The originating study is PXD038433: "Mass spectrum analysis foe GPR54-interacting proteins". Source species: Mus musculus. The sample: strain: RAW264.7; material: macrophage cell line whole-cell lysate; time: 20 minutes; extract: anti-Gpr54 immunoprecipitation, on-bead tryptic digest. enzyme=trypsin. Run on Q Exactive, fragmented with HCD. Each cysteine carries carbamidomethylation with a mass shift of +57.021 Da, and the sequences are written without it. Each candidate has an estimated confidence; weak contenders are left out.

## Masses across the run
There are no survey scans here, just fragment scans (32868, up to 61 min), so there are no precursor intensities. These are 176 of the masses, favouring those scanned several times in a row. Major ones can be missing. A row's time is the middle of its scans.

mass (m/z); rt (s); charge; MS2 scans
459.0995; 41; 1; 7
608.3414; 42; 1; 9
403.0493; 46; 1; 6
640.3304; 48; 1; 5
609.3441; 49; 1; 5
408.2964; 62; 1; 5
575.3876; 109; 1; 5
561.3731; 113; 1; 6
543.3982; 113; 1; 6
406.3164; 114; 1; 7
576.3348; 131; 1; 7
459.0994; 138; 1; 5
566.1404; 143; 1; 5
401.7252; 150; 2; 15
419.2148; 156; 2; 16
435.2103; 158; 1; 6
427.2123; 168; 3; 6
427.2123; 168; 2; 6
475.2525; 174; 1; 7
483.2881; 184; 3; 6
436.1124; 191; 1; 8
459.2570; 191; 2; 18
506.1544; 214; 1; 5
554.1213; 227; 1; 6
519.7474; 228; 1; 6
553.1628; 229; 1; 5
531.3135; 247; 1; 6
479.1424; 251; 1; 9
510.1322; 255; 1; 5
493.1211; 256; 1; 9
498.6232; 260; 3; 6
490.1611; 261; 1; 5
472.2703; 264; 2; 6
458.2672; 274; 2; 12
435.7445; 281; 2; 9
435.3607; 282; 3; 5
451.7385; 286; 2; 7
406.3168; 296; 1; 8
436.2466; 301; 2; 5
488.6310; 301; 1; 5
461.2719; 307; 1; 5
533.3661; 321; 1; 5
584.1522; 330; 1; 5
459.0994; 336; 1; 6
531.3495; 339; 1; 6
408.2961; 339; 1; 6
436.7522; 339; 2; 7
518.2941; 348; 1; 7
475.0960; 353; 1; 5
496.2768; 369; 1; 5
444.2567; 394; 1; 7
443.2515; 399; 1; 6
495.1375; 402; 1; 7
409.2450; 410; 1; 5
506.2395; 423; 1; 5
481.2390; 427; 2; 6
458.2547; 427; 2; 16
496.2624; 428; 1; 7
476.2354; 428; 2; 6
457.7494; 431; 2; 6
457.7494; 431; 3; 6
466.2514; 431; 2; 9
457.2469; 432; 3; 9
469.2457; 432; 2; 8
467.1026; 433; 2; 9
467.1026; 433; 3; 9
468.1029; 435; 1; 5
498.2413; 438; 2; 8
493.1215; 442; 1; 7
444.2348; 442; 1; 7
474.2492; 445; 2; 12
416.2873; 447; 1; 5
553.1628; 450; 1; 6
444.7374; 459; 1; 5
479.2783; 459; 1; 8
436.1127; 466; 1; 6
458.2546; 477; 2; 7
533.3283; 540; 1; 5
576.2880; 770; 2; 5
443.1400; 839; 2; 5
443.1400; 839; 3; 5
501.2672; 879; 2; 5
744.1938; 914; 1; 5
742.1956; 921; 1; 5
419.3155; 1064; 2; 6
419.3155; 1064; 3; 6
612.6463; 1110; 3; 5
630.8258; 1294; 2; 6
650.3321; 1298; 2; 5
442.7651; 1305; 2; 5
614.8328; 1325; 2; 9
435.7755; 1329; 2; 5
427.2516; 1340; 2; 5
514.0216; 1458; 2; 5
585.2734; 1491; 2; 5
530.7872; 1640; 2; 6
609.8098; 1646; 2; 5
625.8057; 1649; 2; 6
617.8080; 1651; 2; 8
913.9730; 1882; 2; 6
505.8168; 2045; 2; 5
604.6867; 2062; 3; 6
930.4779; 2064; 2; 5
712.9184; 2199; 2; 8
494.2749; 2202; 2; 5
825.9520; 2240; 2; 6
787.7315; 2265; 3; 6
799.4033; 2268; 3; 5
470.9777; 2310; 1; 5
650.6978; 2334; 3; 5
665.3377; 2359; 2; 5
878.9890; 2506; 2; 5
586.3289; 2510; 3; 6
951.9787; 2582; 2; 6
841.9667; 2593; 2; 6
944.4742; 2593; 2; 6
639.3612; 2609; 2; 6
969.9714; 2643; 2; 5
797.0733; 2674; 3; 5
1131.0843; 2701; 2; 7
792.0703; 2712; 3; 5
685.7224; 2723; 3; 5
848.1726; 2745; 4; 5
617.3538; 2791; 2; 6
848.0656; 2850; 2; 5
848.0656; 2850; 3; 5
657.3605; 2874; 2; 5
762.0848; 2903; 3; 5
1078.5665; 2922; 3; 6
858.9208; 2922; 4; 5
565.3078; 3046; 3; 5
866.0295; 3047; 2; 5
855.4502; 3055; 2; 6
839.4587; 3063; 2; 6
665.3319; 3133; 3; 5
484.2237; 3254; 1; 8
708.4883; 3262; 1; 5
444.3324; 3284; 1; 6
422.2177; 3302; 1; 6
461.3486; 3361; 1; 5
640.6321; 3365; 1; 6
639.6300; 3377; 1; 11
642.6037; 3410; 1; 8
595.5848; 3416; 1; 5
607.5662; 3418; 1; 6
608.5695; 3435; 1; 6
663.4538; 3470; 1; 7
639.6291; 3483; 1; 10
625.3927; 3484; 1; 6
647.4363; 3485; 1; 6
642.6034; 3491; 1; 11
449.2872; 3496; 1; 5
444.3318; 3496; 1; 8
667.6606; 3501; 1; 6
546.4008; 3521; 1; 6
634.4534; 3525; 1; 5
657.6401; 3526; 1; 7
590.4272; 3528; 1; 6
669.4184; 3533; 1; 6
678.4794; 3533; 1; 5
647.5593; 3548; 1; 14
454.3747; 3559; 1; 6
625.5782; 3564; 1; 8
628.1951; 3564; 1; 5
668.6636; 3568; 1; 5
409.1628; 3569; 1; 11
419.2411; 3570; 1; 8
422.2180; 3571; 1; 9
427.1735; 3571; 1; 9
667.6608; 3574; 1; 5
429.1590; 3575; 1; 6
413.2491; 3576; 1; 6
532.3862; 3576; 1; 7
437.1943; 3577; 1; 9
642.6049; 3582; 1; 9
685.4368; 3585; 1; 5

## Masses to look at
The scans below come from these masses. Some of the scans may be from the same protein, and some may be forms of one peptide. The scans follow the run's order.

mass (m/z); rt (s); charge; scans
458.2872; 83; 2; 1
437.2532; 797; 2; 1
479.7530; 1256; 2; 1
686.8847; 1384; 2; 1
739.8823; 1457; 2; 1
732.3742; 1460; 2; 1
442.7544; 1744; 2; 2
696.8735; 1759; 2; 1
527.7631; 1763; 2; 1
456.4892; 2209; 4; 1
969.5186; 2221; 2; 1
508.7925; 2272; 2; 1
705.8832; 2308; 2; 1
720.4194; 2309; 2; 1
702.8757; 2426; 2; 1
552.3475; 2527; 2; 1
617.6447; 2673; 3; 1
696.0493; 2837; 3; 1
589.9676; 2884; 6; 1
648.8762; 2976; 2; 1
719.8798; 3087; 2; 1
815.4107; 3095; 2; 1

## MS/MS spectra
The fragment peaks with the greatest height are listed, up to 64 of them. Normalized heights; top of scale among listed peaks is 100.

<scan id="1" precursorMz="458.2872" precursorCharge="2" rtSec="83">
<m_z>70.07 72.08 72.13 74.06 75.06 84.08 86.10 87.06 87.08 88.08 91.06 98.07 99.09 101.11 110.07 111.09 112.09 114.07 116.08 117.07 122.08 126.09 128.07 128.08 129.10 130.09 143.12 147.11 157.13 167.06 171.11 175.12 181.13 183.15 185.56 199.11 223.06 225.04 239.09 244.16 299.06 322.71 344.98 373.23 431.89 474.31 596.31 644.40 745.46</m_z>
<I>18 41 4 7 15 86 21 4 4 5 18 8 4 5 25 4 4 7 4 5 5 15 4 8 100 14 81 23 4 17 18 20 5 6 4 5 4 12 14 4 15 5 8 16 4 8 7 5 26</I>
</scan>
Assignments: none
Best match: no peptide assigned

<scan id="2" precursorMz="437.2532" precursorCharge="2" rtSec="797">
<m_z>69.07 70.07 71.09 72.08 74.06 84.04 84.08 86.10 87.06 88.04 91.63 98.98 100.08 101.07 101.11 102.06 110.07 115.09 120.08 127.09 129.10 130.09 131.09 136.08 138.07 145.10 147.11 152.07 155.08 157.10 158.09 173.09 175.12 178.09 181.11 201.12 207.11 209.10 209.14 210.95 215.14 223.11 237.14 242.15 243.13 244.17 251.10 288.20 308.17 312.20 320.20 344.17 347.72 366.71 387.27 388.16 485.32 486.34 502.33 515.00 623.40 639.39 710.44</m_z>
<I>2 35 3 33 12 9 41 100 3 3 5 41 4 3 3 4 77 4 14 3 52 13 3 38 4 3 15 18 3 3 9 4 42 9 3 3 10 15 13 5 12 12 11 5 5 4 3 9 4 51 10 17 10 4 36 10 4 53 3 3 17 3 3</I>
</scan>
Assignments: none
Best match: no reliable match

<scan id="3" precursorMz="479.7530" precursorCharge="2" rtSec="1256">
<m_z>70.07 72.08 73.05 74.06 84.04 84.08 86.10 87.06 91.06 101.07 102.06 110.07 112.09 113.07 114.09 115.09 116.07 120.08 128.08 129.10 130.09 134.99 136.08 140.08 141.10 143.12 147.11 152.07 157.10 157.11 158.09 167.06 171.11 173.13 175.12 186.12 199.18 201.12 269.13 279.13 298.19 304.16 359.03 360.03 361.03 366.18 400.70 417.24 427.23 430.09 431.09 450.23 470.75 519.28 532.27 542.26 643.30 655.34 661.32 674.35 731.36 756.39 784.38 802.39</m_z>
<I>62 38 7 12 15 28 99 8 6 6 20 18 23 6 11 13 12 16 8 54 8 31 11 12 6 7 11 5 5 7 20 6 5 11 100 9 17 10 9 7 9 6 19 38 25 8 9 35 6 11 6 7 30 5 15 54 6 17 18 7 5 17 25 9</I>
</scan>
Assignments: {"84.04": "imm. E-H2O", "86.10": "imm. L/I", "102.06": "imm. E", "112.09": "imm. R-NH3", "114.09": "a1", "157.11": "y1-H2O", "158.09": "y1-NH3", "175.12": "y1", "298.19": "b2", "304.16": "y2", "400.70": "y6-NH3++", "417.24": "y3", "427.23": "b3", "470.75": "precursor-H2O++", "532.27": "y4", "542.26": "b4", "643.30": "y5-H2O", "655.34": "b5", "661.32": "y5", "756.39": "a6", "784.38": "b6"}
Best match: (+27.99)-LREDLER
Assignment confidence: 75%

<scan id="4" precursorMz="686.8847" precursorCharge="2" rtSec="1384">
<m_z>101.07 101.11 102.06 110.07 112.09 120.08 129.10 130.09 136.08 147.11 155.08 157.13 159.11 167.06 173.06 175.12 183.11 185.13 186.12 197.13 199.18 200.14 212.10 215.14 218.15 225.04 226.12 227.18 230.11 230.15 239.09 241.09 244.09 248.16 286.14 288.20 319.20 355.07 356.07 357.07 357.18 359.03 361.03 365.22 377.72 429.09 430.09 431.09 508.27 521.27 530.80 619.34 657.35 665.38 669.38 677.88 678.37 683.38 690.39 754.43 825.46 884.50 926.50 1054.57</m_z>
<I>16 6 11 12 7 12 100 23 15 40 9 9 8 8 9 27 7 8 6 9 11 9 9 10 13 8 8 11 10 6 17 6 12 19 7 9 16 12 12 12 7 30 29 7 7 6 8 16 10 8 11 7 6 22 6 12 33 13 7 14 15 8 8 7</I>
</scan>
Assignments: {"101.07": "imm. Q", "101.11": "imm. K", "102.06": "imm. E", "112.09": "imm. R-NH3", "129.10": "a1", "130.09": "y1-NH3", "147.11": "y1", "200.14": "y2-H2O", "218.15": "y2", "319.20": "y3", "377.72": "b7++", "619.34": "y6", "665.38": "b6-H2O", "677.88": "precursor-H2O++", "678.37": "precursor-NH3++", "683.38": "b6", "690.39": "y7", "754.43": "b7", "825.46": "b8", "926.50": "b9", "1054.57": "b10"}
Best match: (+43.01)-LREAGIAATQTAK
Assignment confidence: 65%

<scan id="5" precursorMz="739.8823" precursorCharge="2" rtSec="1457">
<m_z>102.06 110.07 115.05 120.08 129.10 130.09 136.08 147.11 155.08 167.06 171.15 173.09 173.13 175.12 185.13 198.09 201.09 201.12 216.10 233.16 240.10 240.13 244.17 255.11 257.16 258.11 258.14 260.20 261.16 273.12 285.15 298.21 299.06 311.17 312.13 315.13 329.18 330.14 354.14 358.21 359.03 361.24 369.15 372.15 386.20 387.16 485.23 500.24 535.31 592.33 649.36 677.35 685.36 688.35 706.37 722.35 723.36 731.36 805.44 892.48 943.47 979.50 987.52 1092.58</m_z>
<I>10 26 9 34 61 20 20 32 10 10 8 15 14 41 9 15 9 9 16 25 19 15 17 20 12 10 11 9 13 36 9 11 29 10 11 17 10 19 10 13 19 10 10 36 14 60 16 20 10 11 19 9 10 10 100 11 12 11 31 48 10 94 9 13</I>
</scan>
Assignments: {"115.05": "b1", "129.10": "y1-H2O", "130.09": "y1-NH3", "147.11": "y1", "173.13": "int(LS-CO)", "198.09": "b2-H2O", "201.12": "int(LS)", "216.10": "b2", "240.13": "int(GLS-H2O)", "255.11": "b3-H2O", "258.14": "int(GLS)", "260.20": "y2", "273.12": "b3", "285.15": "int(GGGL)", "312.13": "b4-H2O", "330.14": "b4", "361.24": "y3", "369.15": "b5-H2O", "387.16": "b5", "500.24": "b6", "535.31": "y5", "592.33": "y6", "649.36": "y7", "706.37": "y8", "731.36": "precursor-NH3++", "805.44": "y9", "892.48": "y10", "979.50": "y11", "1092.58": "y12"}
Best match: (+43.01)-ATGGGLSSVGGGSSTIK
Assignment confidence: 90%

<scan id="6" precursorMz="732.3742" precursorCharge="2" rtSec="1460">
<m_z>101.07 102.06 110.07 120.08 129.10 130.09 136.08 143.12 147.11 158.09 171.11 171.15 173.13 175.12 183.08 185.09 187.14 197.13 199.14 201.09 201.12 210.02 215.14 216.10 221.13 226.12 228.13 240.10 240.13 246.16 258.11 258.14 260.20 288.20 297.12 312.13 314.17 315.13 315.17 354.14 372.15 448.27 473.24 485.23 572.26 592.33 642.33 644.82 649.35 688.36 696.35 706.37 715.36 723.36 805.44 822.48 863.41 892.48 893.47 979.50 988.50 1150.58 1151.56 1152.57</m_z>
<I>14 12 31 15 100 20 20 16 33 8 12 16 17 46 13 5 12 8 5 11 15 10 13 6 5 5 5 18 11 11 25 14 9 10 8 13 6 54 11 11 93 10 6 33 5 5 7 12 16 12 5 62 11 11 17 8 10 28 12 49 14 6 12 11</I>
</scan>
Against scan 5, the neutral mass is about 15.02 Da lighter. The peaks in common include scan 5's y1, y2, y6, y7, y8, y9, y10 and y11. Moved by the same mass: scan 5's b2 to 201.09, b3 to 258.11, b4 to 315.13, b5 to 372.15, b6 to 485.23.
Assignments: {"129.10": "y1-H2O", "130.09": "y1-NH3", "143.12": "int(GL-CO)", "147.11": "y1", "171.11": "int(GL)", "173.13": "int(LS-CO)", "183.08": "b2-H2O", "187.14": "int(TI-CO)", "197.13": "int(TI-H2O)", "201.09": "b2", "201.12": "int(LS)", "215.14": "int(TI)", "216.10": "int(TGG)", "228.13": "int(GGL)", "240.10": "b3-H2O", "240.13": "int(GLS-H2O)", "258.11": "b3", "258.14": "int(GLS)", "260.20": "y2", "297.12": "b4-H2O", "315.13": "b4", "315.17": "int(GGLS)", "354.14": "b5-H2O", "372.15": "b5", "448.27": "y4", "485.23": "b6", "572.26": "b7", "592.33": "y6", "649.35": "y7", "688.36": "y8-H2O", "706.37": "y8", "723.36": "precursor-H2O++", "805.44": "y9", "892.48": "y10", "979.50": "y11"}
Best match: (+27.99)-ATGGGLSSVGGGSSTIK
Assignment confidence: 90%

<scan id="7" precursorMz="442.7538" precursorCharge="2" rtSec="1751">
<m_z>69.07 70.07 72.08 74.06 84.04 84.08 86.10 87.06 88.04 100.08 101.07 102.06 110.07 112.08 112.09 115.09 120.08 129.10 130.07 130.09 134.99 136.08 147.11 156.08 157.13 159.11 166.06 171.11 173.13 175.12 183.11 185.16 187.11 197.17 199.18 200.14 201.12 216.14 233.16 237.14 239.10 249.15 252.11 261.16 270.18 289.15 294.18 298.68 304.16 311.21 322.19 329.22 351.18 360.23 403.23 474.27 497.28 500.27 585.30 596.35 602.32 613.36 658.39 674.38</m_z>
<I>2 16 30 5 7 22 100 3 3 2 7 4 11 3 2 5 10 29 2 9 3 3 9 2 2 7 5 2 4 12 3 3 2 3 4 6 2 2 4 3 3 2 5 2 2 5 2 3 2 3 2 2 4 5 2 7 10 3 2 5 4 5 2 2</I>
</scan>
Assignments: {"72.08": "imm. V", "84.08": "imm. K-NH3", "86.10": "imm. L/I", "87.06": "imm. N", "110.07": "imm. H", "120.08": "imm. F", "129.10": "y1-H2O", "130.09": "y1-NH3", "147.11": "y1", "237.14": "int(VH)", "249.15": "y4++", "252.11": "int(HN)", "261.16": "a2", "289.15": "b2", "298.68": "y5++", "351.18": "int(VHN)", "360.23": "y3", "497.28": "y4", "596.35": "y5"}
Best match: (+27.99)-FLVHNVK
Assignment confidence: 40%

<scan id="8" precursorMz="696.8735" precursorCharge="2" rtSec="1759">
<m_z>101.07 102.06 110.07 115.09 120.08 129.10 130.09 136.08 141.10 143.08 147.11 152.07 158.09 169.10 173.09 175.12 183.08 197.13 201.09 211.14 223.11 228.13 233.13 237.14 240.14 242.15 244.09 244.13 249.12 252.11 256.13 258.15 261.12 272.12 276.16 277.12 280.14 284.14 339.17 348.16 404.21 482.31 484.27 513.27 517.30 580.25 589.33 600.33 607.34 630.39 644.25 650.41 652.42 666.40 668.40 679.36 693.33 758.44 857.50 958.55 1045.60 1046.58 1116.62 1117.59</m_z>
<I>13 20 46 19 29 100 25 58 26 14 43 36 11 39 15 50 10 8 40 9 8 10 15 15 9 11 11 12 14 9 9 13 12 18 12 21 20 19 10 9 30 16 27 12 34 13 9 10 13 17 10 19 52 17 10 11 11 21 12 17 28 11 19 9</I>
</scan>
Assignments: {"101.07": "imm. Q", "102.06": "imm. E", "129.10": "y1-H2O", "130.09": "y1-NH3", "136.08": "imm. Y", "147.11": "y1", "242.15": "int(LGA)", "249.12": "a2", "258.15": "y2-H2O", "272.12": "int(P(+15.99)AS)", "276.16": "y2", "277.12": "b2", "348.16": "b3", "404.21": "y4", "517.30": "y5", "630.39": "y6", "758.44": "y7", "857.50": "y8", "958.55": "y9", "1045.60": "y10", "1116.62": "y11", "1117.59": "b11"}
Best match: YP(+15.99)ASTVQILGAEK
Assignment confidence: 60%

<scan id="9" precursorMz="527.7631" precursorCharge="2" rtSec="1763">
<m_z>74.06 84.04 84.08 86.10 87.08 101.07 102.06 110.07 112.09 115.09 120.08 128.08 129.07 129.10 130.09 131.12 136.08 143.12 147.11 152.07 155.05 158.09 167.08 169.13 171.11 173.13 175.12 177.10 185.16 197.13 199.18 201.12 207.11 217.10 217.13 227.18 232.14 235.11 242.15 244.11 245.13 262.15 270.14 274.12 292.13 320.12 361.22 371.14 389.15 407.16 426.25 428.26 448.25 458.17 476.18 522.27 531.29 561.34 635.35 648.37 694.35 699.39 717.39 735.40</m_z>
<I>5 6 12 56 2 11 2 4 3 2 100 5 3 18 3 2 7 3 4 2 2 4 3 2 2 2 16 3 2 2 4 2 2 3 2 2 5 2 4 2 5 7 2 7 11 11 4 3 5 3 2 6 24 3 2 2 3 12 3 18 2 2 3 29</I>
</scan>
Assignments: {"86.10": "imm. L/I", "112.09": "imm. R-NH3", "120.08": "imm. F", "155.05": "b2-H2O", "158.09": "y1-NH3", "173.13": "int(SI-CO)", "175.12": "y1", "201.12": "int(SI)", "207.11": "int(FS-CO)", "217.10": "int(FS-H2O)", "235.11": "int(FS)", "245.13": "y2-NH3", "262.15": "y2", "292.13": "a3", "320.12": "b3", "361.22": "y3", "389.15": "b4-H2O", "407.16": "b4", "448.25": "y4", "476.18": "b5-H2O", "561.34": "y5", "648.37": "y6", "717.39": "y7-H2O", "735.40": "y7"}
Best match: (+27.99)-SGFSSISVSR
Assignment confidence: 85%

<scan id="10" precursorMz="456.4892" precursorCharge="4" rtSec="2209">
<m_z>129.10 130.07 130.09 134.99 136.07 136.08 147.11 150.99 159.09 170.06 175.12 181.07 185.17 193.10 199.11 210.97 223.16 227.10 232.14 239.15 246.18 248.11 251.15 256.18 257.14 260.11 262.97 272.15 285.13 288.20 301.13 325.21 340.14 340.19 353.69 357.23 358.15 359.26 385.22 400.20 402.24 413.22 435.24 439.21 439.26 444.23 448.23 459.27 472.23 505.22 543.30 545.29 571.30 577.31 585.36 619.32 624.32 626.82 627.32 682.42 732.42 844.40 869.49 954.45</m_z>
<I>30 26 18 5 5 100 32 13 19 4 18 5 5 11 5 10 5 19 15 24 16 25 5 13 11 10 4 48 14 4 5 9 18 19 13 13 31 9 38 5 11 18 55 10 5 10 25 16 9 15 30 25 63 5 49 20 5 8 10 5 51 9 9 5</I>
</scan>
Assignments: {"129.10": "y1-H2O", "130.09": "y1-NH3", "136.08": "imm. Y", "147.11": "y1", "159.09": "imm. W", "199.11": "int(PE-CO)", "227.10": "int(PE)", "239.15": "b2-NH3", "246.18": "y2", "256.18": "b2", "257.14": "int(HF-CO)", "285.13": "int(HF)", "301.13": "int(YH)", "340.19": "int(PEL)", "357.23": "a3", "358.15": "int(GYH)", "359.26": "y3", "385.22": "b3", "435.24": "y7++", "472.23": "int(REW)", "505.22": "int(GYHF)", "543.30": "a4", "545.29": "y9++", "571.30": "b4", "585.36": "y5", "626.82": "y10++", "627.32": "y10++ 13C", "732.42": "y6", "869.49": "y7", "954.45": "b7"}
Best match: VREWYGYHFPELVK
Assignment confidence: 99%

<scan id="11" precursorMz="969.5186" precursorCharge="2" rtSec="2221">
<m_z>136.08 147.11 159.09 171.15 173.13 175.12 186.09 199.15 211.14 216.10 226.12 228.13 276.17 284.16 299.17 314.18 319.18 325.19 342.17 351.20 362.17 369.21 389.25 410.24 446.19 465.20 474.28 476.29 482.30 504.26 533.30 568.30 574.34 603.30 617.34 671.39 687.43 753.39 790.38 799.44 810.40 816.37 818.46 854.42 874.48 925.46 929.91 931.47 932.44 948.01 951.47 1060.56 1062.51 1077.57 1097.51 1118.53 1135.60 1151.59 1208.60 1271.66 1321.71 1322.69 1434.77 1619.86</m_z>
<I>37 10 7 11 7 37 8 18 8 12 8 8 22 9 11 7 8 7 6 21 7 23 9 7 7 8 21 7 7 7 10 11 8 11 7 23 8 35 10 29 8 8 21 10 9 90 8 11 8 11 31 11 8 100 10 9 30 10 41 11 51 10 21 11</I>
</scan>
Assignments: {"136.08": "imm. Y", "147.11": "y1", "299.17": "int(GQI)", "314.18": "int(KGQ)", "319.18": "b2", "325.19": "int(PNI)", "389.25": "y3", "476.29": "y4", "504.26": "b4", "533.30": "y5", "617.34": "b5", "753.39": "y7", "874.48": "y16++", "1077.57": "y10", "1208.60": "y11", "1321.71": "y12", "1434.77": "y13", "1619.86": "y15"}
Best match: (+43.01)-FKGQILMPNIGYGSNKK
Assignment confidence: 80%
Other possibilities: FK(+43.01)GQILMPNIGYGSNKK (5%)

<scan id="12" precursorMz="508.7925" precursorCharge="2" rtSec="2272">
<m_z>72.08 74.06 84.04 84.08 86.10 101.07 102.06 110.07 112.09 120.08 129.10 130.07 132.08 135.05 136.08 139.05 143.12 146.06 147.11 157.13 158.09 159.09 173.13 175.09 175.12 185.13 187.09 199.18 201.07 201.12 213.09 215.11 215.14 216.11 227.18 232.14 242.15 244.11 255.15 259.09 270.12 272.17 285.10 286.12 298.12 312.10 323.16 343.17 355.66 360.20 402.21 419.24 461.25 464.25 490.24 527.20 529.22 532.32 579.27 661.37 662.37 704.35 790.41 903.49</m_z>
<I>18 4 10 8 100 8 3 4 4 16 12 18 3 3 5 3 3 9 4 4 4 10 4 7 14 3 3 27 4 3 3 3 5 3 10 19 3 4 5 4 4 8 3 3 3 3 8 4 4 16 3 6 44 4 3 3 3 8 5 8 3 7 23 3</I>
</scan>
Assignments: {"84.04": "imm. E-H2O", "86.10": "imm. L/I", "102.06": "imm. E", "112.09": "imm. R-NH3", "120.08": "imm. F", "158.09": "y1-NH3", "175.12": "y1", "199.18": "a2", "227.18": "b2", "255.15": "y2-NH3", "259.09": "int(EE)", "272.17": "y2", "402.21": "y3-NH3", "419.24": "y3", "532.32": "y4", "661.37": "y5", "790.41": "y6", "903.49": "y7"}
Best match: LLEEIFPR
Assignment confidence: 98%

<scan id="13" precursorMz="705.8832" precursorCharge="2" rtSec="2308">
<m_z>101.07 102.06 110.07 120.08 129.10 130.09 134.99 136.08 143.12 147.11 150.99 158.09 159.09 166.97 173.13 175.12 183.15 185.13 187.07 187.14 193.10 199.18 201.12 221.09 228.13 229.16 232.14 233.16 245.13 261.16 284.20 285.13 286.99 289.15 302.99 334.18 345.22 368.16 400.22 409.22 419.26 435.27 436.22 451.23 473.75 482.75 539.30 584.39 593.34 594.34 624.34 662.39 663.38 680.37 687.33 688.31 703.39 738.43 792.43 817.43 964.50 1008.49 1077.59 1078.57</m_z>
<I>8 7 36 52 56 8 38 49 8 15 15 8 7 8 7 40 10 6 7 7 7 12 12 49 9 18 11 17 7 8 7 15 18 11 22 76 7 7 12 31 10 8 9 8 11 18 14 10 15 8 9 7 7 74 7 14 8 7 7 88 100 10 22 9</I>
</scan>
Assignments: {"110.07": "imm. H", "120.08": "imm. F", "136.08": "imm. Y", "158.09": "y1-NH3", "175.12": "y1", "193.10": "a2", "221.09": "b2", "232.14": "y2", "233.16": "int(IF-CO)", "261.16": "int(IF)", "284.20": "int(GLI)", "285.13": "int(FH)", "334.18": "b3", "345.22": "y3", "400.22": "y7-H2O++", "409.22": "y7++", "451.23": "b8-H2O++", "473.75": "y8-H2O++", "482.75": "y8++", "539.30": "y9++", "593.34": "y5", "624.34": "y11++", "680.37": "y6", "817.43": "y7", "964.50": "y8", "1077.59": "y9"}
Best match: YGLIFHSTFIGR
Assignment confidence: 99%

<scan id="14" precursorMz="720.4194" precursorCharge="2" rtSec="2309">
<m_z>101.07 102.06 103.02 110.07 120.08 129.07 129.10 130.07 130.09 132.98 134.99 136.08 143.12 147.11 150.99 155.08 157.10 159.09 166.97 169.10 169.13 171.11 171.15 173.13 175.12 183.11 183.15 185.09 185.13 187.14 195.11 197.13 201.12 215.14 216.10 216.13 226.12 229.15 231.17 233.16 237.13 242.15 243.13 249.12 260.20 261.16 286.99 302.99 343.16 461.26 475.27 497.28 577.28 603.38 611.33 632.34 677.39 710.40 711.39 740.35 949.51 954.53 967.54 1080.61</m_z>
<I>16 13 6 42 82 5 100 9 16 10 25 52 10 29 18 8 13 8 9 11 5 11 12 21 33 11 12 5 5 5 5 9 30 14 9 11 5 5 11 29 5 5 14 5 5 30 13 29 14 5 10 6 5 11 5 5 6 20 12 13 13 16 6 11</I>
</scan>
Assignments: {"102.06": "imm. E", "110.07": "imm. H", "120.08": "imm. F", "231.17": "y2", "233.16": "a2", "261.16": "b2", "475.27": "b8-H2O++", "497.28": "b4", "611.33": "b5", "710.40": "b6", "967.54": "b8", "1080.61": "b9"}
Best match: FLVHNVKELEVL
Assignment confidence: 85%

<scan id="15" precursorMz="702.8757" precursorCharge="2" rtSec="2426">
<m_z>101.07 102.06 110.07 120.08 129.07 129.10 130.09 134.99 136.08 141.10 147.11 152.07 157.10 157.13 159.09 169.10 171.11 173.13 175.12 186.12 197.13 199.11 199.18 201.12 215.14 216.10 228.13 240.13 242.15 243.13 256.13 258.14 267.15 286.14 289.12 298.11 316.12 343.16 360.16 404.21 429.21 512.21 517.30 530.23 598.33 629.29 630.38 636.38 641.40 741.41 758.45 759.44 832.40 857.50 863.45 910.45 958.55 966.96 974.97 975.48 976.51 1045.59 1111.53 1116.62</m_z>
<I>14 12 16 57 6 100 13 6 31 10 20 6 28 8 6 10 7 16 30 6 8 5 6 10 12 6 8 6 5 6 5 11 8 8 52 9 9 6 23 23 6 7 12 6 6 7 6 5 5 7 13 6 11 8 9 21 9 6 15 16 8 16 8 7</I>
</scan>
Assignments: {"101.07": "imm. Q", "102.06": "imm. E", "129.10": "y1-H2O", "130.09": "y1-NH3", "136.08": "imm. Y", "147.11": "y1", "242.15": "int(LGA)", "256.13": "int(PAS)", "258.14": "y2-H2O", "289.12": "b2", "360.16": "b3", "404.21": "y4", "517.30": "y5", "530.23": "b5-H2O", "598.33": "y12-H2O++", "629.29": "b6-H2O", "630.38": "y6", "741.41": "y7-NH3", "758.45": "y7", "857.50": "y8", "958.55": "y9", "1045.59": "y10", "1116.62": "y11"}
Best match: (+27.99)-YPASTVQILGAEK
Assignment confidence: 85%

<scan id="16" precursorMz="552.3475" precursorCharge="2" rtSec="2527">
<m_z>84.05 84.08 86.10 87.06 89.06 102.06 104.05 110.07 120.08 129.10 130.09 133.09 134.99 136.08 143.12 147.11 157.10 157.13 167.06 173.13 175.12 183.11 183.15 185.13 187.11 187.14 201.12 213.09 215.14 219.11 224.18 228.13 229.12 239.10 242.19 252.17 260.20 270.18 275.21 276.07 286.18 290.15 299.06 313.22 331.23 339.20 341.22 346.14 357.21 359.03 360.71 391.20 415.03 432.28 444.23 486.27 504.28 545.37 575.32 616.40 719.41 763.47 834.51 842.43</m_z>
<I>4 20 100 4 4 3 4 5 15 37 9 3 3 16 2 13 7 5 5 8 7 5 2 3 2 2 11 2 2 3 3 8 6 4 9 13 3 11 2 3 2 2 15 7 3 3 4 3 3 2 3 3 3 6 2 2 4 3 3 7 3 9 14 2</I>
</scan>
Assignments: {"84.08": "imm. K-NH3", "86.10": "imm. L/I", "120.08": "imm. F", "129.10": "a1", "130.09": "y1-NH3", "147.11": "y1", "157.10": "b1", "157.13": "int(IA-CO)", "185.13": "int(IA)", "187.14": "int(IT-CO)", "215.14": "int(IT)", "219.11": "int(AF)", "242.19": "a2", "252.17": "b2-H2O", "260.20": "y2", "270.18": "b2", "286.18": "int(AIT)", "290.15": "int(AFA)", "313.22": "a3", "331.23": "y3", "341.22": "b3", "357.21": "int(AITA)", "432.28": "y4", "545.37": "y5", "616.40": "y6", "763.47": "y7", "834.51": "y8"}
Best match: (+27.99)-KIAFAITAIK
Assignment confidence: 75%
Other possibilities: K(+27.99)IAFAITAIK (15%)

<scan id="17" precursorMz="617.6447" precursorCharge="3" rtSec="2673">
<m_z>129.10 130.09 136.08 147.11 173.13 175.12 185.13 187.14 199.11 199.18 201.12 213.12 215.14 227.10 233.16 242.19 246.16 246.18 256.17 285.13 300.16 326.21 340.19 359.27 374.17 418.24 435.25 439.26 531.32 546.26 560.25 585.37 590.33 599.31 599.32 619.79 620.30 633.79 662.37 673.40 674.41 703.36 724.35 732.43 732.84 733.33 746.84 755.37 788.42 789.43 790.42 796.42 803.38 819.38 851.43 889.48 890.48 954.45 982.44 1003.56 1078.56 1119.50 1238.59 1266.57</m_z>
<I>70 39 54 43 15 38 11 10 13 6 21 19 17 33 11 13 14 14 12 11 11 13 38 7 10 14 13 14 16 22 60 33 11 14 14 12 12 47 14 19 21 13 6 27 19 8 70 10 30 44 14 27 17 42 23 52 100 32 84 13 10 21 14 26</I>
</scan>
Assignments: {"129.10": "y1-H2O", "130.09": "y1-NH3", "136.08": "imm. Y", "147.11": "y1", "246.18": "y2", "340.19": "int(PEL)", "374.17": "int(FPE)", "435.25": "y7++", "439.26": "int(PELV)", "560.25": "b8++", "585.37": "y5", "633.79": "b9++", "732.43": "y6", "746.84": "b11++", "803.38": "b12++", "819.38": "b6", "954.45": "a7", "982.44": "b7", "1119.50": "b8", "1266.57": "b9"}
Best match: (+27.99)-VREWYGYHFPELVK
Assignment confidence: 45%

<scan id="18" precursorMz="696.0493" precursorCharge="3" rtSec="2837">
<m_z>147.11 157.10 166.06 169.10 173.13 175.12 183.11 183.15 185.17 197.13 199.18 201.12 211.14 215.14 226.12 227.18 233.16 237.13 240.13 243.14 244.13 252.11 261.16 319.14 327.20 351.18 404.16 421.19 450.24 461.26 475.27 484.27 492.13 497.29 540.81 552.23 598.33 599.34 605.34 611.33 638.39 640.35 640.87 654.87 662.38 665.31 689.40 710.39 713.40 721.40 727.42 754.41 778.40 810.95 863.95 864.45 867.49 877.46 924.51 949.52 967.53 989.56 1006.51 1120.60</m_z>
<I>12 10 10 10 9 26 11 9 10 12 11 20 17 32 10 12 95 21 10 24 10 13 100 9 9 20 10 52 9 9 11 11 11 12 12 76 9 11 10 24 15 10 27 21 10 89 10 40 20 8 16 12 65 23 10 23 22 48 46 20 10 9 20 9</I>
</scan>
Relative to scan 14, the neutral mass is about 646.30 Da heavier. The peaks in common include scan 14's b2, b4, b5, b6 and b8. Moved by the same mass: that scan's y2 to 877.46 (y7 here).
Assignments: {"147.11": "y1", "199.18": "int(LL-CO)", "215.14": "int(EL-CO)", "227.18": "int(LL)", "233.16": "a2", "237.13": "int(VH)", "243.14": "int(EL)", "244.13": "y2-NH3", "252.11": "int(HN)", "261.16": "b2", "351.18": "int(VHN)", "404.16": "y3-NH3", "421.19": "y3", "450.24": "int(VHNV)", "475.27": "b8-H2O++", "484.27": "b8++", "497.29": "b4", "540.81": "b9++", "552.23": "y4", "605.34": "b10++", "611.33": "b5", "654.87": "b11++", "665.31": "y5", "710.39": "b6", "778.40": "y6", "863.95": "y14++", "877.46": "y7", "949.52": "b8-H2O", "967.53": "b8", "1006.51": "y8"}
Best match: FLVHNVKELEVLLMCNK
Assignment confidence: 99%

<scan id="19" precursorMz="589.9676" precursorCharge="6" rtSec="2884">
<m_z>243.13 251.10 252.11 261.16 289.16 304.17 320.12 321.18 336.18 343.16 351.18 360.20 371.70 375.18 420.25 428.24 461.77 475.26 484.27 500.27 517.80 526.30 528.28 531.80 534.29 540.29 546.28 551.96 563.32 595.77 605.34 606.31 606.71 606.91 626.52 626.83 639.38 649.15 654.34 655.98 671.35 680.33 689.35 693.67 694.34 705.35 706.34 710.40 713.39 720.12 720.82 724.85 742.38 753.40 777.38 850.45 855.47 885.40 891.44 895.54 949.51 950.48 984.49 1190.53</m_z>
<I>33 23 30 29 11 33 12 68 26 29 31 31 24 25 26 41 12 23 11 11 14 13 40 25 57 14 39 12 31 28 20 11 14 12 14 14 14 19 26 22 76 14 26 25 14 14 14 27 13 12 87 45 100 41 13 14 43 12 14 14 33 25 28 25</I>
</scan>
Assignments: {"261.16": "b2", "321.18": "y3", "336.18": "y6++", "351.18": "int(VHN)", "371.70": "y7++", "420.25": "y4", "428.24": "y8++", "475.26": "b8-H2O++", "484.27": "b8++", "500.27": "int(KELE)", "528.28": "y10++", "534.29": "y5", "605.34": "b10++", "671.35": "y6", "710.40": "b6", "742.38": "y7", "855.47": "y8"}
Best match: FLVHNVKELEVLLMCN(+0.98)KSYCAEIAHNVSSK via the M+1 peak
Assignment confidence: 75%
Other possibilities: FLVHNVKELEVLLMCNKSYCAEIAHNVSSK via the M+2 peak (15%)

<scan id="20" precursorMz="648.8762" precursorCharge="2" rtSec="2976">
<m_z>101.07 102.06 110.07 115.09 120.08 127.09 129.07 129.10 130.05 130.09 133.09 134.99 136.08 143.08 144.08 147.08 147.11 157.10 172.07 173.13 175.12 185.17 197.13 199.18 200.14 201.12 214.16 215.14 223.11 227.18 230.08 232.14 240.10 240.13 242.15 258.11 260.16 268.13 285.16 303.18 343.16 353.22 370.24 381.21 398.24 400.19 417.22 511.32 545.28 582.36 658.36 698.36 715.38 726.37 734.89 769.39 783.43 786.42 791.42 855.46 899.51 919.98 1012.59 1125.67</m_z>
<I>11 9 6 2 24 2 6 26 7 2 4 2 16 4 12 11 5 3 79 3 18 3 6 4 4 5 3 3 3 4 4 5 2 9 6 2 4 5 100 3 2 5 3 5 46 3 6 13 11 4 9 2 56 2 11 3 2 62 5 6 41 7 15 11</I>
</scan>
Assignments: {"101.07": "imm. Q", "129.07": "int(AG)", "144.08": "a1", "172.07": "b1", "175.12": "y1", "199.18": "int(LL-CO)", "214.16": "int(LQ-CO)", "227.18": "int(LL)", "232.14": "y2", "242.15": "int(LQ)", "268.13": "b2-NH3", "285.16": "b2", "303.18": "y3", "370.24": "a3", "381.21": "b3-NH3", "398.24": "b3", "400.19": "y4-NH3", "417.22": "y4", "511.32": "b4", "545.28": "y5", "582.36": "b5", "658.36": "y6", "698.36": "y7-NH3", "715.38": "y7", "769.39": "y8-NH3", "786.42": "y8", "899.51": "y9", "1012.59": "y10", "1125.67": "y11"}
Best match: (+43.01)-QLLLAGLQNAGR
Assignment confidence: 90%

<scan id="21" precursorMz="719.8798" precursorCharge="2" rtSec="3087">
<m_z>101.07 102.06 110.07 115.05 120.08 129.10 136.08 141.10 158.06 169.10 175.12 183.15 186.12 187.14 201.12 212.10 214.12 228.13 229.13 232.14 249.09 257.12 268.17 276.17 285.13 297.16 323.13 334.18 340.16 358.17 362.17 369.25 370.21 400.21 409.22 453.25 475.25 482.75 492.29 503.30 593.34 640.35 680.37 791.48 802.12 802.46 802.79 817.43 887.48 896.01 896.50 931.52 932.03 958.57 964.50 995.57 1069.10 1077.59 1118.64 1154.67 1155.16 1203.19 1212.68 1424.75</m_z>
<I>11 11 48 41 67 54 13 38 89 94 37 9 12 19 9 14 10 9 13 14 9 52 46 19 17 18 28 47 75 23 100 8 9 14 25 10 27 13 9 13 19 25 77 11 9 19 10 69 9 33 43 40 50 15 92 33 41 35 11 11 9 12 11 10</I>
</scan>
Against scan 13, the neutral mass is about 27.99 Da heavier. Recurring here: that scan's y2, y5, y6, y7, y7++, y8, y8++ and y9. Shifted by that mass: that scan's b2 to 249.09, b3 to 362.17.
Assignments: {"110.07": "imm. H", "120.08": "imm. F", "136.08": "imm. Y", "175.12": "y1", "232.14": "y2", "249.09": "b2", "334.18": "a3", "362.17": "b3", "400.21": "y7-H2O++", "409.22": "y7++", "475.25": "b4", "482.75": "y8++", "492.29": "y4", "593.34": "y5", "680.37": "y6", "817.43": "y7", "964.50": "y8", "1077.59": "y9"}
Best match: (+27.99)-YGLIFHSTFIGR
Assignment confidence: 90%

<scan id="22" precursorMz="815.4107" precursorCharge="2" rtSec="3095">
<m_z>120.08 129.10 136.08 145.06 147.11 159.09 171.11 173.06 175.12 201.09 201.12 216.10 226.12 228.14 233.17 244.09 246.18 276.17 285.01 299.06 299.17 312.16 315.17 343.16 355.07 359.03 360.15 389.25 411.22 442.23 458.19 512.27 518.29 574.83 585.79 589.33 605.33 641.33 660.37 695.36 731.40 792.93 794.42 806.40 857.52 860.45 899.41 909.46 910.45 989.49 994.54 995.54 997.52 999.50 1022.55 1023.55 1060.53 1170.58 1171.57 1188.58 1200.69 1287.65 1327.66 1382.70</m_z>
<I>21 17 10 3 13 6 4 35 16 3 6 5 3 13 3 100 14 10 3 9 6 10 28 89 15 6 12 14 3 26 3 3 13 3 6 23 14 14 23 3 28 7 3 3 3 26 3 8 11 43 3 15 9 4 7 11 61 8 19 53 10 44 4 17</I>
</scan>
Assignments: {"145.06": "a1", "171.11": "int(AV)", "173.06": "b1", "175.12": "y1", "201.09": "int(AE)", "216.10": "a2", "228.14": "int(VQ)", "244.09": "b2", "276.17": "y2", "299.17": "int(VQA)", "315.17": "a3", "343.16": "b3", "389.25": "y3", "442.23": "b4", "458.19": "int(QAEE)", "518.29": "y4", "585.79": "y11-H2O++", "589.33": "y5", "641.33": "b6", "660.37": "y6", "731.40": "y7", "806.40": "precursor-H2O++", "860.45": "y8", "899.41": "b8", "989.49": "y9", "1060.53": "y10", "1170.58": "y11-H2O", "1171.57": "y11-NH3", "1188.58": "y11", "1287.65": "y12"}
Best match: (+43.01)-EAVVQAEEAAAEITR
Assignment confidence: 90%

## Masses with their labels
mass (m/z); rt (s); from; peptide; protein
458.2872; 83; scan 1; not assigned; -
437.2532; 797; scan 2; not assigned; -
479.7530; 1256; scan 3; (+27.99)-LREDLER (uncertain); Rps18, if the peptide is right
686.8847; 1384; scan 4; (+43.01)-LREAGIAATQTAK (uncertain); Chlsn, if the peptide is right
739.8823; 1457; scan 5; (+43.01)-ATGGGLSSVGGGSSTIK; KRT6B of Homo sapiens (or a close relative), a contaminant
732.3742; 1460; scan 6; (+27.99)-ATGGGLSSVGGGSSTIK; KRT6B of Homo sapiens (or a close relative), a contaminant
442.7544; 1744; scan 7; (+27.99)-FLVHNVK (only a guess); Rpl32, if the peptide is right
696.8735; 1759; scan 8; YP(+15.99)ASTVQILGAEK (uncertain); Nop56, if the peptide is right
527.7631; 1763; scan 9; (+27.99)-SGFSSISVSR; KRT6B of Homo sapiens (or a close relative), a contaminant
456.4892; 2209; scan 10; VREWYGYHFPELVK; Nop56
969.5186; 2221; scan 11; (+43.01)-FKGQILMPNIGYGSNKK (site uncertain); Rpl32
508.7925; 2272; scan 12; LLEEIFPR; gag-pro-pol
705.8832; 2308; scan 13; YGLIFHSTFIGR; Nop56
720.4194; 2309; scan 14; FLVHNVKELEVL; Rpl32
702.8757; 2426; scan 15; (+27.99)-YPASTVQILGAEK; Nop56
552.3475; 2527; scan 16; (+27.99)-KIAFAITAIK (site uncertain); Rps18
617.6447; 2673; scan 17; (+27.99)-VREWYGYHFPELVK (only a guess); Nop56, if the peptide is right
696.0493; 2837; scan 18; FLVHNVKELEVLLMCNK; Rpl32
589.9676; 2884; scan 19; FLVHNVKELEVLLMCN(+0.98)KSYCAEIAHNVSSK via the M+1 peak (uncertain); Rpl32
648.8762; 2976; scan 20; (+43.01)-QLLLAGLQNAGR; gag-pro-pol
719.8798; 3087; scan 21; (+27.99)-YGLIFHSTFIGR; Nop56
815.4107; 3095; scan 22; (+43.01)-EAVVQAEEAAAEITR; Nop56

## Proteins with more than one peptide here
- Scans 5, 6 and 9: 2 peptides of Keratin, type II cytoskeletal 6B (KRT6B, P04259, Homo sapiens), a common contaminant. These scans cover residues 31-40 and 534-550 of its 564 residues.
- Scans 10, 13, 15, 21 and 22: 4 peptides of Nucleolar protein 56 (Nop56, Q9D6Z1). These scans cover residues 189-202, 321-333, 348-359 and 423-437 of its 580 residues. Scans 8 and 17 may belong here too.
- Scans 11, 14, 18 and 19: 4 peptides of Large ribosomal subunit protein eL32 (Rpl32, P62911). These scans cover residues 49-65 and 77-106 of its 135 residues. Scan 7 may belong here too.
- Scans 12 and 20: 2 peptides of Gag-Pol polyprotein (gag-pro-pol, G4V4Z1). These scans cover residues 333-344 and 1495-1502 of its 1737 residues.